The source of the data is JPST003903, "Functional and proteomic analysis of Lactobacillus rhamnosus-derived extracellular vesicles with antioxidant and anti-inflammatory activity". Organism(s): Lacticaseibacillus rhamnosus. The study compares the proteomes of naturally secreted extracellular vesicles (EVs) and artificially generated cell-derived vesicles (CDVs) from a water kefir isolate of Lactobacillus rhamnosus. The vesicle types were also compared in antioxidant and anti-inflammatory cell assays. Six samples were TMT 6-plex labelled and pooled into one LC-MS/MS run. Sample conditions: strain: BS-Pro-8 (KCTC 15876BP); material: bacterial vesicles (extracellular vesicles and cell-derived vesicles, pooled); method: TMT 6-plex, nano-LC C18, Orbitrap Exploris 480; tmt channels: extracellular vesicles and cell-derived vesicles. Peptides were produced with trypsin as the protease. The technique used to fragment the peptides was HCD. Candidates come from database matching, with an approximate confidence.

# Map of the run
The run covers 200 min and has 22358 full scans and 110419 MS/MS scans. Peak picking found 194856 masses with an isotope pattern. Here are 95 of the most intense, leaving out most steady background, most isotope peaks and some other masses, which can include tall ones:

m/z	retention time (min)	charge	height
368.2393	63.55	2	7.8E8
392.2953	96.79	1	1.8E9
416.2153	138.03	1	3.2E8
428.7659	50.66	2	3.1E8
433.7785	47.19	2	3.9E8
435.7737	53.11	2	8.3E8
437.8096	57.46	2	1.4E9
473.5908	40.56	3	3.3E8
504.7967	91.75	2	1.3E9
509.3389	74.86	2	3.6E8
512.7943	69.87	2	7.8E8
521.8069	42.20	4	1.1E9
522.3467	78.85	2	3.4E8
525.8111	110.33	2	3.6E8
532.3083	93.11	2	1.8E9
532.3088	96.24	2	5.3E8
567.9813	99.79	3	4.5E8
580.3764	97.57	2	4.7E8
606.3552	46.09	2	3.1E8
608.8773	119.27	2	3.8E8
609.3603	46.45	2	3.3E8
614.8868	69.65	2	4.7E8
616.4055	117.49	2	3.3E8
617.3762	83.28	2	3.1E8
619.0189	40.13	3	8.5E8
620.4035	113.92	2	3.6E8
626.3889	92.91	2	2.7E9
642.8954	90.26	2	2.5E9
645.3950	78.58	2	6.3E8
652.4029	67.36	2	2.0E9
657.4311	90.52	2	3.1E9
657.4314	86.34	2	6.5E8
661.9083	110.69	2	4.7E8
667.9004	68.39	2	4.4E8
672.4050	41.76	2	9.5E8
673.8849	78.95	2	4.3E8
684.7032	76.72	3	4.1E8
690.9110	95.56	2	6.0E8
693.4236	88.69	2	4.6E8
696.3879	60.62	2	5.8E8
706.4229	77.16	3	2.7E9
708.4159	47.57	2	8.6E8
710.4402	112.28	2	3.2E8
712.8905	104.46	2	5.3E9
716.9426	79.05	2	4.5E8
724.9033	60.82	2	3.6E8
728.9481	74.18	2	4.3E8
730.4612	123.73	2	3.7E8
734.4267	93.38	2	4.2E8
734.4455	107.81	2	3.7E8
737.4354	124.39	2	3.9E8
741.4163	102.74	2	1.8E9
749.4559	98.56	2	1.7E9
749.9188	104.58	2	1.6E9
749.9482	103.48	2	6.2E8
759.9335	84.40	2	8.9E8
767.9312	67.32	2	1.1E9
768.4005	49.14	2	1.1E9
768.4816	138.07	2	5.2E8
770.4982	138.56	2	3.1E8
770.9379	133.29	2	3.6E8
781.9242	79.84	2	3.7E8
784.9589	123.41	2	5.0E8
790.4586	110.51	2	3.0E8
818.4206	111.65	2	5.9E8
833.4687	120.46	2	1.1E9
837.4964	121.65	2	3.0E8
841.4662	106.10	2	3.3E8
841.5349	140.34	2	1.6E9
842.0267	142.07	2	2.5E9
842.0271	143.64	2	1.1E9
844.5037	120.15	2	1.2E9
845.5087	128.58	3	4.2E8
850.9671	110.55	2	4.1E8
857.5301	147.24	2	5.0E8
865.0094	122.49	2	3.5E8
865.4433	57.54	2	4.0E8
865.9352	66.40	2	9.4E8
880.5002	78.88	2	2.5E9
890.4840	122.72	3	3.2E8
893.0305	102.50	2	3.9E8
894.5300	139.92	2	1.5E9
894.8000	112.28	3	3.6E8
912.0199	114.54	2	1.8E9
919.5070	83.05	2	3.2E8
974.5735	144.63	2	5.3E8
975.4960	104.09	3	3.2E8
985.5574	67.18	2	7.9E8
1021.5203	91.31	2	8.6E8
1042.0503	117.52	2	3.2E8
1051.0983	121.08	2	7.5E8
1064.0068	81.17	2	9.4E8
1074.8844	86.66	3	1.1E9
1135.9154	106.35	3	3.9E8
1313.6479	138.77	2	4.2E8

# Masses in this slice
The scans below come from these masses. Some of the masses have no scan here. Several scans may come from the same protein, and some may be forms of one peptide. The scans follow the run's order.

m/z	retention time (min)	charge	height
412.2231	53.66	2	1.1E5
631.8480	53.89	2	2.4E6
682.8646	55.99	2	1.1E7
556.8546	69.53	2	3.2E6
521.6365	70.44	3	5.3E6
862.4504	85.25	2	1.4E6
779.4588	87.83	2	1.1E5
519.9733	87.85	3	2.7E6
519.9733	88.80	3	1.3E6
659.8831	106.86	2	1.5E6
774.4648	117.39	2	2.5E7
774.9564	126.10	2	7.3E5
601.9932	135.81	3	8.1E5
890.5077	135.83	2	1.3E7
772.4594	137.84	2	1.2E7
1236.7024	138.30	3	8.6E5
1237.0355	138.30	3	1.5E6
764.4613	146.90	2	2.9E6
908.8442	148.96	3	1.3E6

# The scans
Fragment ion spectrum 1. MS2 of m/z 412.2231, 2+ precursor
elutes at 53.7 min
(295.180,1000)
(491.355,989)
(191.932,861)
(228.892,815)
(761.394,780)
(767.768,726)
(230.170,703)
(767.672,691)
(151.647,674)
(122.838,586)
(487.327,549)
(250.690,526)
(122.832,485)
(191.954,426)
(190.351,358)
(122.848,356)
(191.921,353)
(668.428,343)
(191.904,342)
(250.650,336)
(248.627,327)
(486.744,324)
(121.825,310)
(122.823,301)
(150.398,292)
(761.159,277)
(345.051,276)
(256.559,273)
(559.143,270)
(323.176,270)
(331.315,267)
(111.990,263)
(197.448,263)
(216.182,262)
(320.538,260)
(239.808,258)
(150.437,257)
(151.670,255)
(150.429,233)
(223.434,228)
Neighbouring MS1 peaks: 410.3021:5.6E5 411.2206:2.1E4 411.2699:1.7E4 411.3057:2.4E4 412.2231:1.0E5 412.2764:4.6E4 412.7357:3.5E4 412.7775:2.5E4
Rank 1: no confident match

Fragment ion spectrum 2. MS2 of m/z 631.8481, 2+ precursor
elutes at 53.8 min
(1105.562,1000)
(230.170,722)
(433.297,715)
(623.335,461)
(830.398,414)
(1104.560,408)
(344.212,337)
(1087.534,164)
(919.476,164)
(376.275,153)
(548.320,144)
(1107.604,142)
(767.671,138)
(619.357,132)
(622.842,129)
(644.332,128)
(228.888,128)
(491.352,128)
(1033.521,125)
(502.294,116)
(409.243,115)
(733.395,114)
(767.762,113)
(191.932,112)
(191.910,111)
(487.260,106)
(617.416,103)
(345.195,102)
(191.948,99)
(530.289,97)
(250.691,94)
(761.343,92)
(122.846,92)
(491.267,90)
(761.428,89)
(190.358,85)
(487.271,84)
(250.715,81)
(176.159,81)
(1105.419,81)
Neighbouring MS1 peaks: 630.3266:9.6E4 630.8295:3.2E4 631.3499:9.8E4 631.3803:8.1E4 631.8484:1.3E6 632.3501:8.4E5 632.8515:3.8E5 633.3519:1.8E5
Rank 1: (tmt)-NWNADGK(tmt) 99%
Source protein: Acetolactate synthase AlsS (CYJ91_14105, A0AAP8IYS6)
Assigned peaks: tag ion at 230.170, b1 at 344.212, y1 at 376.275, y2 at 433.297, a2 at 502.294, b2 at 530.289, y3 at 548.320, y4 at 619.357, p-H2O++ at 622.842, p-NH3++ at 623.335, b3 at 644.332, y5 at 733.395, b5 at 830.398, y6 at 919.476

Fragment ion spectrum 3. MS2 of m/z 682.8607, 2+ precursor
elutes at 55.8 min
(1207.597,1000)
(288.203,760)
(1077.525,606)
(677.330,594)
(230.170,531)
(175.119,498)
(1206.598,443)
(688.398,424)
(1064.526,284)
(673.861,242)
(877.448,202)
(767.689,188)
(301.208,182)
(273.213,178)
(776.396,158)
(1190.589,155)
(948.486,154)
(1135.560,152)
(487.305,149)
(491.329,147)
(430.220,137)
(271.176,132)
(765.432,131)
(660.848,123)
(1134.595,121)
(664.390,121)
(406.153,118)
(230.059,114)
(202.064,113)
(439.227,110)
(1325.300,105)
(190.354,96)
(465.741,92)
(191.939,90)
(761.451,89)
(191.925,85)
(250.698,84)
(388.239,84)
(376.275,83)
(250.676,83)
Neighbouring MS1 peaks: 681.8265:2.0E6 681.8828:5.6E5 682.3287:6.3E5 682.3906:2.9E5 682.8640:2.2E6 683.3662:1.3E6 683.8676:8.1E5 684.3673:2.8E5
Rank 1: (tmt)-ASSSDVTAEIR 90%
Source protein: Acetolactate synthase AlsS (CYJ91_14105, A0AAP8IYS6)
Assigned peaks: y1 at 175.119, tag ion at 230.170, y2-NH3 at 271.176, a1 at 273.213, y2 at 288.203, b1 at 301.208, b2 at 388.239, p-H2O++ at 673.861, b5 at 677.330, y6 at 688.398, b6 at 776.396, b7 at 877.448, b8 at 948.486, y10 at 1064.526, b9 at 1077.525

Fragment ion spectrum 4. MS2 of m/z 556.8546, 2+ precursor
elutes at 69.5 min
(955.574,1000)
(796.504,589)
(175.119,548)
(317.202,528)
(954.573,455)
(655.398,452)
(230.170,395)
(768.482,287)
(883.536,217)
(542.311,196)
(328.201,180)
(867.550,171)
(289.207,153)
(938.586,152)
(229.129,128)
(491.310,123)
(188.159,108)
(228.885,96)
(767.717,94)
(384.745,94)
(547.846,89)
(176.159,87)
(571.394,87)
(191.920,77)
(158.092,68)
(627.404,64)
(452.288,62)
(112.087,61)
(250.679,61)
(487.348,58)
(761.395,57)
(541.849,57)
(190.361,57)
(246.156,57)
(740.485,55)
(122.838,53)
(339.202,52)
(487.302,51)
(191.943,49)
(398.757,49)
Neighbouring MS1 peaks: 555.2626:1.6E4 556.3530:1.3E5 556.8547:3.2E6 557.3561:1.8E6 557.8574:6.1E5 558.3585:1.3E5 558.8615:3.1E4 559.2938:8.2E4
Rank 1: (tmt)-SPQLIVAR 99%
Source protein: Acetolactate synthase AlsS (CYJ91_14105, A0AAP8IYS6)
Assigned peaks: immonium R-NH3 at 112.087, y1-NH3 at 158.092, y1 at 175.119, y2-NH3 at 229.129, tag ion at 230.170, y2 at 246.156, a1 at 289.207, b1 at 317.202, y3-NH3 at 328.201, int. PQL at 339.202, y7++ at 398.757, int. PQLI at 452.288, b3 at 542.311, p-H2O++ at 547.846, y5 at 571.394, a4 at 627.404, b4 at 655.398, a5 at 740.485, b5 at 768.482, y7 at 796.504, b6 at 867.550, b7 at 938.586

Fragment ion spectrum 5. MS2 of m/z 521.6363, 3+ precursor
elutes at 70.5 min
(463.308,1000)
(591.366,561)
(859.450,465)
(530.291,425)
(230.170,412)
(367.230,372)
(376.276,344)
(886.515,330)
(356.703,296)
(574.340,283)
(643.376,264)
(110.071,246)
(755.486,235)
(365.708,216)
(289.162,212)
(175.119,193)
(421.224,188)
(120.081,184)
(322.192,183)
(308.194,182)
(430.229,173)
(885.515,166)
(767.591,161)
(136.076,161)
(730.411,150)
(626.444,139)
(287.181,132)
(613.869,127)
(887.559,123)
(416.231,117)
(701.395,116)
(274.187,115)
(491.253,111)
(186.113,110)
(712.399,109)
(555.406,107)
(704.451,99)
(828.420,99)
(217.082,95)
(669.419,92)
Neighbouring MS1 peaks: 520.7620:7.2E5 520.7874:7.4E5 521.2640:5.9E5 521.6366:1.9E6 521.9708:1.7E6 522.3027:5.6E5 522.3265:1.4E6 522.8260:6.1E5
Rank 1: (tmt)-HYLSELQSK(tmt) 99%
Source protein: Acetolactate synthase AlsS (CYJ91_14105, A0AAP8IYS6)
Assigned peaks: immonium H at 110.071, immonium Y at 136.076, int. SE at 217.082, tag ion at 230.170, y3-H2O++ at 287.181, b3++ at 322.192, b4-H2O++ at 356.703, b4++ at 365.708, b1 at 367.230, y1 at 376.276, b5-H2O++ at 421.224, b5++ at 430.229, y2 at 463.308, b2 at 530.291, y3-NH3 at 574.340, y3 at 591.366, b3 at 643.376, y4 at 704.451, b4-H2O at 712.399, b4 at 730.411, b5 at 859.450
Likely also present: (tmt)-LVLAENR [z=2] - y1 at 175.119, y2 at 289.162, b3 at 555.406, b4 at 626.444, y6 at 701.395, b5 at 755.486

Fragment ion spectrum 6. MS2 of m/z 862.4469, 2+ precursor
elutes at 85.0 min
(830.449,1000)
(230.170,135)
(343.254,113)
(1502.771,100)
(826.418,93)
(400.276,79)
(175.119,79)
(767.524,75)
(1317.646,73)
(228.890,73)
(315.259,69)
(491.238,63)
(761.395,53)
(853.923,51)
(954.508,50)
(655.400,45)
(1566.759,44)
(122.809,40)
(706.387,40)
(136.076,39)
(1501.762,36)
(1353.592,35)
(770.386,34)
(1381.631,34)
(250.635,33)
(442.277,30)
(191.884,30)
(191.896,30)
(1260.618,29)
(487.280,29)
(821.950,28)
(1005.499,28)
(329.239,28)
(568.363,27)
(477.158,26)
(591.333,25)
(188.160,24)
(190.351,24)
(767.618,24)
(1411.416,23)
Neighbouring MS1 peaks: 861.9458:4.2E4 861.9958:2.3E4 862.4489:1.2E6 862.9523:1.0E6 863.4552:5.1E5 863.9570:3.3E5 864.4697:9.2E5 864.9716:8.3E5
Rank 1: (tmt)-LGPASPSDM(ox)TYLAR 90%
Source protein: Acetolactate synthase AlsS (CYJ91_14105, A0AAP8IYS6)
Assigned peaks: immonium Y at 136.076, y1 at 175.119, tag ion at 230.170, a1 at 315.259, b1 at 343.254, b2 at 400.276, b4 at 568.363, b5 at 655.400, y6-CH4SO at 706.387, y6 at 770.386, p-CH4SO++ at 830.449, b8 at 954.508, y9-CH4SO at 1005.499, y12-CH4SO at 1260.618, y13-CH4SO at 1317.646, y13 at 1381.631

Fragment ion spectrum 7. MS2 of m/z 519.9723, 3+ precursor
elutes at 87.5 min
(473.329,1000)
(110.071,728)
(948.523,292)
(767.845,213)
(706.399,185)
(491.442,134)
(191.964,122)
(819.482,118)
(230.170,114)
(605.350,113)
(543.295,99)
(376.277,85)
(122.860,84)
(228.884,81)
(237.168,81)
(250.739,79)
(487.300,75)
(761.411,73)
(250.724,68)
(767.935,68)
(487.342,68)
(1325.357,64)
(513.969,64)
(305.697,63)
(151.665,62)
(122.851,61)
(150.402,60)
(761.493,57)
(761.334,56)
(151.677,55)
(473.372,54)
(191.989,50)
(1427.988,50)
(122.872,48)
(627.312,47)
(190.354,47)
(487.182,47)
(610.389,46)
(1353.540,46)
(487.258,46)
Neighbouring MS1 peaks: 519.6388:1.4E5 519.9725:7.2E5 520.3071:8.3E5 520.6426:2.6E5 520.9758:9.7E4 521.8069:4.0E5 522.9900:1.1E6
Rank 1: (tmt)-VFETLEHPK(tmt) 99%
Source protein: Acetolactate synthase AlsS (CYJ91_14105, A0AAP8IYS6)
Assigned peaks: immonium H at 110.071, tag ion at 230.170, y2++ at 237.168, y3++ at 305.697, y1 at 376.277, y2 at 473.329, p-H2O+++ at 513.969, b7++ at 543.295, b3 at 605.350, y3 at 610.389, b4 at 706.399, b5 at 819.482, b6 at 948.523

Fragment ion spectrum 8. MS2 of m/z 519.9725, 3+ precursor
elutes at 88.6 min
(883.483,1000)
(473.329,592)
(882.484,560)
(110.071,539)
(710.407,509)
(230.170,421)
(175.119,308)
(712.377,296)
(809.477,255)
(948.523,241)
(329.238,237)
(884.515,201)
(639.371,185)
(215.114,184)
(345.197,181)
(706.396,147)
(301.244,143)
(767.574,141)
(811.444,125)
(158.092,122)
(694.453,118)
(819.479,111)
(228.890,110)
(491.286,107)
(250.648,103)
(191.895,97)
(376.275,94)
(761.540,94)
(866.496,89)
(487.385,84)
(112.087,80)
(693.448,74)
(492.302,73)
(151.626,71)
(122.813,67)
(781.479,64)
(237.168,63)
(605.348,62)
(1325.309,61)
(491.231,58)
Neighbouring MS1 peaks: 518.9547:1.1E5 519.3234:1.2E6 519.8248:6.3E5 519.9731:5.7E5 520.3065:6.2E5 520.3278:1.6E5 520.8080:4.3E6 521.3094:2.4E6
The same precursor as scan 7. Recurring here: scan 7's b3, b4, b5, b6, y1, y2 and y2++.
Rank 1: (tmt)-VFETLEHPK(tmt) 99%
Source protein: Acetolactate synthase AlsS (CYJ91_14105, A0AAP8IYS6)
Assigned peaks: immonium H at 110.071, tag ion at 230.170, y2++ at 237.168, a1 at 301.244, b1 at 329.238, y1 at 376.275, y2 at 473.329, b3 at 605.348, b4 at 706.396, b5 at 819.479, b6 at 948.523

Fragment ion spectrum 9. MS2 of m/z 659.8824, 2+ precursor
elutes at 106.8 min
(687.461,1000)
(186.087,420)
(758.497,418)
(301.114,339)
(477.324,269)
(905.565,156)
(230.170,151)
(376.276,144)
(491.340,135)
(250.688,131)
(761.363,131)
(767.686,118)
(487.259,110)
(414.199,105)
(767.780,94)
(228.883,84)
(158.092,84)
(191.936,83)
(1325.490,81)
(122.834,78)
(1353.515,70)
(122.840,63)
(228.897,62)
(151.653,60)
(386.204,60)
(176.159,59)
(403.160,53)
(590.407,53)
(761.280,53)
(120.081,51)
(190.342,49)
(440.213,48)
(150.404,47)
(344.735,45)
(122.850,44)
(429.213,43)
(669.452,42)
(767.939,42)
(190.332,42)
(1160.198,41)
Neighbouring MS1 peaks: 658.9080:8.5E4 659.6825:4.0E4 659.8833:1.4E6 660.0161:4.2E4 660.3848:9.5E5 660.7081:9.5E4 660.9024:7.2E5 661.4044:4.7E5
Rank 1: NADLFAPITK(tmt) 99%
Source protein: Acetolactate synthase AlsS (CYJ91_14105, A0AAP8IYS6)
Assigned peaks: immonium F at 120.081, a2 at 158.092, b2 at 186.087, tag ion at 230.170, b3 at 301.114, y1 at 376.276, a4 at 386.204, b4 at 414.199, y2 at 477.324, y3 at 590.407, y4-H2O at 669.452, y4 at 687.461, y5 at 758.497, y6 at 905.565

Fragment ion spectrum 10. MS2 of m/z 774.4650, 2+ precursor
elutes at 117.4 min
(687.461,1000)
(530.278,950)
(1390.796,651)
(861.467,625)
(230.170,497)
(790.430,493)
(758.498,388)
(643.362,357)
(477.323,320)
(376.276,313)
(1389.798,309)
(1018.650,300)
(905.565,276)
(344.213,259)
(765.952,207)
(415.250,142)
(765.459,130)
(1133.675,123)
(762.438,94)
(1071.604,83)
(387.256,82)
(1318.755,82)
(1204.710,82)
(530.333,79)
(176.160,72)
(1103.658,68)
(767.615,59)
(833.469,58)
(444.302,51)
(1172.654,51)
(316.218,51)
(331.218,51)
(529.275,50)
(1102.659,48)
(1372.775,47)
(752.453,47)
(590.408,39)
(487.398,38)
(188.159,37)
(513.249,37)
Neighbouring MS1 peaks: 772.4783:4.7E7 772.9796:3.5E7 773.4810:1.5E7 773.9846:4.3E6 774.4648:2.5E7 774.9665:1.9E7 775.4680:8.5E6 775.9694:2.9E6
Compared with scan 9, the neutral mass is about 229.17 Da heavier. Shared peaks include that scan's y1, y2, y3, y4, y5 and y6. Moved by the same mass: that scan's b2 to 415.250, b3 to 530.278, b4 to 643.362.
Rank 1: (tmt)-NADLFAPITK(tmt) 99%
Source protein: Acetolactate synthase AlsS (CYJ91_14105, A0AAP8IYS6)
Assigned peaks: tag ion at 230.170, a1 at 316.218, b1 at 344.213, y1 at 376.276, a2 at 387.256, b2 at 415.250, y2 at 477.323, b3-NH3 at 513.249, b3 at 530.278, y3 at 590.408, b4 at 643.362, y4 at 687.461, y5 at 758.498, a5 at 762.438, p-H2O++ at 765.459, p-NH3++ at 765.952, b5 at 790.430, a6 at 833.469, b6 at 861.467, y6 at 905.565, y7 at 1018.650, b8 at 1071.604, y8 at 1133.675, b9 at 1172.654, y9 at 1204.710

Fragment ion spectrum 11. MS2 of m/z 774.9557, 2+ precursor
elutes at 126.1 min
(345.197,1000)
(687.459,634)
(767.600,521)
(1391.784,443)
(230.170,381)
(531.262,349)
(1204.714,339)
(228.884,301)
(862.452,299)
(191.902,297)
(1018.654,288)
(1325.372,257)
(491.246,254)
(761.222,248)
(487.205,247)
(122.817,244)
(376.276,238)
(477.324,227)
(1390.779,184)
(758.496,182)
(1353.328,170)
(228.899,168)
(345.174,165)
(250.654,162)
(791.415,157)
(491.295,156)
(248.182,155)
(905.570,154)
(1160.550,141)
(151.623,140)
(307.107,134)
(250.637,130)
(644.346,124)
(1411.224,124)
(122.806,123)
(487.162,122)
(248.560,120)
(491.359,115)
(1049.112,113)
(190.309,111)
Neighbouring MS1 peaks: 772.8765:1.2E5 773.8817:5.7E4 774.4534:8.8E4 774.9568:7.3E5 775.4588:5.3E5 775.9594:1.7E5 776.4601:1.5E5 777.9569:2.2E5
Relative to scan 10, the neutral mass is about 0.98 Da heavier. The peaks in common include scan 10's y1, y2, y4, y5, y6, y7 and y9. Shifted by that mass: scan 10's b1 to 345.197, b3 to 531.262, b4 to 644.346, b5 to 791.415, b6 to 862.452.
Rank 1: (tmt)-N(deam)ADLFAPITK(tmt) 99%
Source protein: Acetolactate synthase AlsS (CYJ91_14105, A0AAP8IYS6)
Assigned peaks: tag ion at 230.170, b1 at 345.197, y1 at 376.276, y2 at 477.324, b3 at 531.262, b4 at 644.346, y4 at 687.459, y5 at 758.496, b5 at 791.415, b6 at 862.452, y6 at 905.570, y7 at 1018.654, y9 at 1204.714

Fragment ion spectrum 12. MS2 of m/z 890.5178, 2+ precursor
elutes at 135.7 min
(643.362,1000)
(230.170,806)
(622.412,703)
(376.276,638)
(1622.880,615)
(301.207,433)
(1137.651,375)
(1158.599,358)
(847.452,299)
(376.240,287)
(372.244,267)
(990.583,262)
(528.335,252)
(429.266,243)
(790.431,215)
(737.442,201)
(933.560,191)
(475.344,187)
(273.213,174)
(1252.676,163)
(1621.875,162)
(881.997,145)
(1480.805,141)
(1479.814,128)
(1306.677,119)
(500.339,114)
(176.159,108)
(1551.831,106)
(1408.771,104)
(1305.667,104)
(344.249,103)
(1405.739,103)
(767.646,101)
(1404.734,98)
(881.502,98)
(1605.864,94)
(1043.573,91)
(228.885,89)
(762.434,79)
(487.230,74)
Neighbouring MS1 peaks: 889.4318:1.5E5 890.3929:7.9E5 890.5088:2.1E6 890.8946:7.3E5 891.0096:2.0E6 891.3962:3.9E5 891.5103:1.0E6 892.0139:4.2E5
Rank 1: (tmt)-AAGVDFGPVDFVK(tmt) 90%
Source protein: Acetolactate synthase AlsS (CYJ91_14105, A0AAP8IYS6)
Assigned peaks: tag ion at 230.170, a1 at 273.213, b1 at 301.207, a2 at 344.249, b2 at 372.244, y1 at 376.276, b3 at 429.266, y2 at 475.344, a4 at 500.339, b4 at 528.335, y3 at 622.412, b5 at 643.362, y4 at 737.442, a6 at 762.434, b6 at 790.431, b7 at 847.452, p-H2O++ at 881.502, p-NH3++ at 881.997, y6 at 933.560, y7 at 990.583, b9 at 1043.573, y8 at 1137.651, b10 at 1158.599, y9 at 1252.676, b11 at 1305.667, b11 isotope at 1306.677, b12 at 1404.734, b12 isotope at 1405.739, y11 at 1408.771, y12 at 1479.814, y12 isotope at 1480.805

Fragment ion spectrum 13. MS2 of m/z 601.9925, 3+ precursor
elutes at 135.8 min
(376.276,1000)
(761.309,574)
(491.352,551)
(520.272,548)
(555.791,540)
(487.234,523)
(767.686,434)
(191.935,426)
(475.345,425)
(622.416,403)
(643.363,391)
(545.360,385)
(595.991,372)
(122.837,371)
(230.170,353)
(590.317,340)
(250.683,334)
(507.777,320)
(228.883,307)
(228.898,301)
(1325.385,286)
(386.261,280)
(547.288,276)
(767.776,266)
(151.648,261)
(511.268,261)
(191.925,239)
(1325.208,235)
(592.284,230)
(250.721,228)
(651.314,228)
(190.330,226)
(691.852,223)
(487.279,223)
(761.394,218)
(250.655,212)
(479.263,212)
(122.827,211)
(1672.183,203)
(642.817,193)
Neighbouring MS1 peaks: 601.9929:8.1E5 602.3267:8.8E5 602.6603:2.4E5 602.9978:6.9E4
Relative to scan 12, the neutral mass is about 23.93 Da heavier. The peaks in common include that scan's b5, y1, y2 and y3. Shifted by that mass: that scan's y4 to 761.394.
Rank 1: (tmt)-AAGVDFGPVDFVK(tmt) plus an aluminium ion in place of three protons (+23.958 Da), site not determined 90%
Source protein: Acetolactate synthase AlsS (CYJ91_14105, A0AAP8IYS6)
Assigned peaks: tag ion at 230.170, y1 at 376.276, y2 at 475.345, y6++ at 479.263, y7++ at 507.777, p-H2O+++ at 595.991, y3 at 622.416, b5 at 643.363, y4 at 761.394

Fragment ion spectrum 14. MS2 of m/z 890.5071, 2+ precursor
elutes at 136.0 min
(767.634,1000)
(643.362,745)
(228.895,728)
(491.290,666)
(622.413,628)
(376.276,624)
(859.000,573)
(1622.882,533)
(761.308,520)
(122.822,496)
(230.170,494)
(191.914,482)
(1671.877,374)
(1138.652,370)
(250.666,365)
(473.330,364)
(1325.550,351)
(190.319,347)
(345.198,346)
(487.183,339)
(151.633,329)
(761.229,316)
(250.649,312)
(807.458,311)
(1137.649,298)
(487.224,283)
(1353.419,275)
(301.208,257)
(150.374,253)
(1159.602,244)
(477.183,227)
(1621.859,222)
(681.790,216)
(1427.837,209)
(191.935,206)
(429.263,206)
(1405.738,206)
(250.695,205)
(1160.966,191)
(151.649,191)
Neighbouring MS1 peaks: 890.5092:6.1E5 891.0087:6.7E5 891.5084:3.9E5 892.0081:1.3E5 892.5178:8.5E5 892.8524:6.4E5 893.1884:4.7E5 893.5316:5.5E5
Same precursor as scan 12 and at about the same time. Recurring here: that scan's b1, b3, b5, y1, y3 and y8.
Rank 1: (tmt)-AAGVDFGPVDFVK(tmt) 90%
Source protein: Acetolactate synthase AlsS (CYJ91_14105, A0AAP8IYS6)
Assigned peaks: tag ion at 230.170, b1 at 301.208, y1 at 376.276, b3 at 429.263, y3 at 622.413, b5 at 643.362, y8 at 1137.649, y8 isotope at 1138.652

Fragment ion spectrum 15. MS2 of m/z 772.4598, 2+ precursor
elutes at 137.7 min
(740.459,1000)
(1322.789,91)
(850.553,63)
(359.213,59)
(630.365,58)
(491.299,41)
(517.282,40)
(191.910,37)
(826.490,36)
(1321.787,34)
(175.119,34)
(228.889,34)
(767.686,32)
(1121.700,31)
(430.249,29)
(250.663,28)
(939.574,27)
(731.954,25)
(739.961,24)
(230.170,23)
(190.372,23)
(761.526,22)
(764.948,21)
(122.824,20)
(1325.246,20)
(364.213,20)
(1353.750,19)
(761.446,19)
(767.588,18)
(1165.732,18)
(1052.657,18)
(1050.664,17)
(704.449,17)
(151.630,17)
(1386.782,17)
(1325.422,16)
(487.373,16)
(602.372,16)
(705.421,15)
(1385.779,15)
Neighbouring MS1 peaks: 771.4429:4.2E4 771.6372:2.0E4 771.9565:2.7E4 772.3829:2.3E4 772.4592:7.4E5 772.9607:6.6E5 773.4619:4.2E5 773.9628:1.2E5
Rank 1: (tmt)-EASLPVLLLGM(ox)R 99%
Source protein: Acetolactate synthase AlsS (CYJ91_14105, A0AAP8IYS6)
Assigned peaks: y1 at 175.119, tag ion at 230.170, b1 at 359.213, b2 at 430.249, b3 at 517.282, a4 at 602.372, b4 at 630.365, p-CH4SO++ at 740.459, b6 at 826.490, y8-CH4SO at 850.553, b7 at 939.574, y10-CH4SO at 1050.664, b8 at 1052.657, y11-CH4SO at 1121.700, b9 at 1165.732

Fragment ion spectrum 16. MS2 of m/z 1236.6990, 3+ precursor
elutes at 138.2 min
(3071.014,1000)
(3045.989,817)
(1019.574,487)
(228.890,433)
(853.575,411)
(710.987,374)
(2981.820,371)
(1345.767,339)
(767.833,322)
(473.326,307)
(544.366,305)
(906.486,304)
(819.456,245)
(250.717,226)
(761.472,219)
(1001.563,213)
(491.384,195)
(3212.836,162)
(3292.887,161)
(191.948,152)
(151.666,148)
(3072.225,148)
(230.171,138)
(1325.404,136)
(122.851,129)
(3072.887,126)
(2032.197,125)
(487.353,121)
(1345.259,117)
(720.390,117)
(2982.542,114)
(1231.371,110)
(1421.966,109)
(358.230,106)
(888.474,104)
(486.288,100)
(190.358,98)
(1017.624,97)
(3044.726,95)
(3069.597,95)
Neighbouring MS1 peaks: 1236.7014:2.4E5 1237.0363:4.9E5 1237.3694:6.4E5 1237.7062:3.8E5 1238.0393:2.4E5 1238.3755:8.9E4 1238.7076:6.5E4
Rank 1: (tmt)-QGASFVSIPQDVTDSPVNSEPIK(tmt)PLVAPK(tmt) 90%
Source protein: Acetolactate synthase AlsS (CYJ91_14105, A0AAP8IYS6)
Assigned peaks: tag ion at 230.171, b1 at 358.230, y2 at 473.326, b3 at 486.288, y3 at 544.366, y9++ at 710.987, b5 at 720.390, b6 at 819.456, y6 at 853.575, b7-H2O at 888.474, b7 at 906.486, b8-H2O at 1001.563, y15++ at 1017.624, b8 at 1019.574, y21++ at 1345.259, y21++ isotope at 1345.767

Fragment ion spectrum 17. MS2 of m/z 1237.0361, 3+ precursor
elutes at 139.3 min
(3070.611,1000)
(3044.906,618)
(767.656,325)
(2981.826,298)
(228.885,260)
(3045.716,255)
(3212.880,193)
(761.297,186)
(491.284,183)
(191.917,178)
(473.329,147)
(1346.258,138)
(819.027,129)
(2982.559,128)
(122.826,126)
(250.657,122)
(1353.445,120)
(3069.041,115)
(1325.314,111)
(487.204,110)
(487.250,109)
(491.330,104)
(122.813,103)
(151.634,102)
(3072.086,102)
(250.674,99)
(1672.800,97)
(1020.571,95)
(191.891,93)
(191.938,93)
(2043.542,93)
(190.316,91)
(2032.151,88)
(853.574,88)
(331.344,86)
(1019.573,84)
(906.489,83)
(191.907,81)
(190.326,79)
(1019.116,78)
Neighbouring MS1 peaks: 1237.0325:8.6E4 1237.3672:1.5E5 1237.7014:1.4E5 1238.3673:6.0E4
Rank 1: (tmt)-QGASFVSIPQDVTDSPVNSEPIK(tmt)PLVAPK(tmt) at M+1 55%; (tmt)-QGASFVSIPQDVTDSPVN(deam)SEPIK(tmt)PLVAPK(tmt) 5%
Source protein: Acetolactate synthase AlsS (CYJ91_14105, A0AAP8IYS6), if the peptide is right
Assigned peaks for the first candidate: y2 at 473.329, y11++ at 819.027, y6 at 853.574, b7 at 906.489, b8 at 1019.573, b8 isotope at 1020.571

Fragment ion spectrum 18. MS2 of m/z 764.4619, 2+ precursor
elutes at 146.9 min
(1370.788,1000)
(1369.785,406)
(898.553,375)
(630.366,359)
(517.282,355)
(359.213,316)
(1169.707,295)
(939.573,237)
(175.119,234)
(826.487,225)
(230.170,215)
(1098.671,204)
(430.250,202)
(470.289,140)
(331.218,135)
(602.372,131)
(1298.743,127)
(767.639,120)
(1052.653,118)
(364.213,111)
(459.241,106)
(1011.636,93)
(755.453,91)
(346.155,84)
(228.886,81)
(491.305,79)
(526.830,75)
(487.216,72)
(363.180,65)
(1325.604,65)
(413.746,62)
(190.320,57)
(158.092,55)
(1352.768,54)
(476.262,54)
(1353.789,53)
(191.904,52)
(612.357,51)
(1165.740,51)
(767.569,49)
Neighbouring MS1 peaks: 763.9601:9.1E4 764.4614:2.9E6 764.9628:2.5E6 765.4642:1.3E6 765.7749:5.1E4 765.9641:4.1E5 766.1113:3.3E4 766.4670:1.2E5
Against scan 15, this peptide measures about 16.00 Da lighter. The peaks in common include scan 15's b2, b3, b4, b6, b7, b8, b9 and y1.
Rank 1: (tmt)-EASLPVLLLGMR 99%
Source protein: Acetolactate synthase AlsS (CYJ91_14105, A0AAP8IYS6)
Assigned peaks: y1-NH3 at 158.092, y1 at 175.119, tag ion at 230.170, a1 at 331.218, y3-NH3 at 346.155, b1 at 359.213, y3 at 363.180, b2 at 430.250, y4-NH3 at 459.241, y4 at 476.262, b3 at 517.282, a4 at 602.372, b4-H2O at 612.357, b4 at 630.366, p-H2O++ at 755.453, b6 at 826.487, y8 at 898.553, b7 at 939.573, y9 at 1011.636, b8 at 1052.653, y10 at 1098.671, b9 at 1165.740, y11 at 1169.707, b11 at 1353.789

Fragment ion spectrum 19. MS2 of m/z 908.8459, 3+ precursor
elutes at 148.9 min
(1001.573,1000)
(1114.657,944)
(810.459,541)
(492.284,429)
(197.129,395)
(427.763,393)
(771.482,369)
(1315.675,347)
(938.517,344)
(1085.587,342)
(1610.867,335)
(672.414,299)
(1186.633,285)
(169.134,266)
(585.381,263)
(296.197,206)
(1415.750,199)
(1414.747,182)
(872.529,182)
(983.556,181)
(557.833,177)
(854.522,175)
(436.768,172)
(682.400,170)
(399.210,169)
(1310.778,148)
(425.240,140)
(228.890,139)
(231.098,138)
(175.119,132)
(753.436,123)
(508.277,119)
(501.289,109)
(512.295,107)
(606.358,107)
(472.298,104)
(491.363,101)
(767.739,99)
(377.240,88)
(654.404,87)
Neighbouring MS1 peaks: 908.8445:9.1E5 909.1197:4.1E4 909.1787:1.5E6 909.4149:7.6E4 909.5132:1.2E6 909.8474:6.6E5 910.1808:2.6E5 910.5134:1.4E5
Rank 1: (tmt)-ELLSVTELPVVETFQGAGIISHR 99%
Source protein: Acetolactate synthase AlsS (CYJ91_14105, A0AAP8IYS6)
Assigned peaks: int. PV-CO at 169.134, y1 at 175.119, int. PV at 197.129, int. TE at 231.098, int. PVV at 296.197, y3 at 399.210, int. PVVE at 425.240, b2 at 472.298, y4 at 512.295, b3 at 585.381, b4-H2O at 654.404, b4 at 672.414, y6 at 682.400, y7 at 753.436, b5 at 771.482, y8 at 810.459, b6-H2O at 854.522, b6 at 872.529, y9 at 938.517, b7-H2O at 983.556, b7 at 1001.573, y10 at 1085.587, b8 at 1114.657, y11 at 1186.633, b10 at 1310.778, y12 at 1315.675, y13 at 1414.747, y13 isotope at 1415.750, y15 at 1610.867

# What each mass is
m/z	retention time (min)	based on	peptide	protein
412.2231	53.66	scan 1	unknown	-
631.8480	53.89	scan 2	(tmt)-NWNADGK(tmt)	Acetolactate synthase AlsS (A0AAP8IYS6)
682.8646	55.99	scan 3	(tmt)-ASSSDVTAEIR	Acetolactate synthase AlsS (A0AAP8IYS6)
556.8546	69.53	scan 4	(tmt)-SPQLIVAR	Acetolactate synthase AlsS (A0AAP8IYS6)
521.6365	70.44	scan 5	(tmt)-HYLSELQSK(tmt)	Acetolactate synthase AlsS (A0AAP8IYS6)
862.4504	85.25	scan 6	(tmt)-LGPASPSDM(ox)TYLAR	Acetolactate synthase AlsS (A0AAP8IYS6)
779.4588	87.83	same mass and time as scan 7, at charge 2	(tmt)-VFETLEHPK(tmt)	Acetolactate synthase AlsS (A0AAP8IYS6)
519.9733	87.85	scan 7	(tmt)-VFETLEHPK(tmt)	Acetolactate synthase AlsS (A0AAP8IYS6)
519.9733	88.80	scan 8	(tmt)-VFETLEHPK(tmt)	Acetolactate synthase AlsS (A0AAP8IYS6)
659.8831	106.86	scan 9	NADLFAPITK(tmt)	Acetolactate synthase AlsS (A0AAP8IYS6)
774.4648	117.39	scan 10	(tmt)-NADLFAPITK(tmt)	Acetolactate synthase AlsS (A0AAP8IYS6)
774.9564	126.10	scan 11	(tmt)-N(deam)ADLFAPITK(tmt)	Acetolactate synthase AlsS (A0AAP8IYS6)
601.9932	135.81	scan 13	(tmt)-AAGVDFGPVDFVK(tmt) + an aluminium ion in place of three protons (+23.958 Da) (site open)	Acetolactate synthase AlsS (A0AAP8IYS6)
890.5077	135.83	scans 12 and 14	(tmt)-AAGVDFGPVDFVK(tmt)	Acetolactate synthase AlsS (A0AAP8IYS6)
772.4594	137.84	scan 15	(tmt)-EASLPVLLLGM(ox)R	Acetolactate synthase AlsS (A0AAP8IYS6)
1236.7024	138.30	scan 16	(tmt)-QGASFVSIPQDVTDSPVNSEPIK(tmt)PLVAPK(tmt)	Acetolactate synthase AlsS (A0AAP8IYS6)
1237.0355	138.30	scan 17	(tmt)-QGASFVSIPQDVTDSPVNSEPIK(tmt)PLVAPK(tmt) at M+1 (uncertain)	Acetolactate synthase AlsS (A0AAP8IYS6), if the peptide is right
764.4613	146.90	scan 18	(tmt)-EASLPVLLLGMR	Acetolactate synthase AlsS (A0AAP8IYS6)
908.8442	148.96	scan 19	(tmt)-ELLSVTELPVVETFQGAGIISHR	Acetolactate synthase AlsS (A0AAP8IYS6)

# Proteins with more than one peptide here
- Scans 2, 3, 4, 5, 6, 7, 8, 9, 10, 11, 12, 13, 14, 15, 16, 18 and 19: 11 peptides of Acetolactate synthase AlsS (CYJ91_14105, A0AAP8IYS6). These scans cover residues 35-43, 47-54, 123-132, 159-201, 205-250, 291-297, 346-354 and 490-502 of its 558 residues. Scan 17 may belong here too.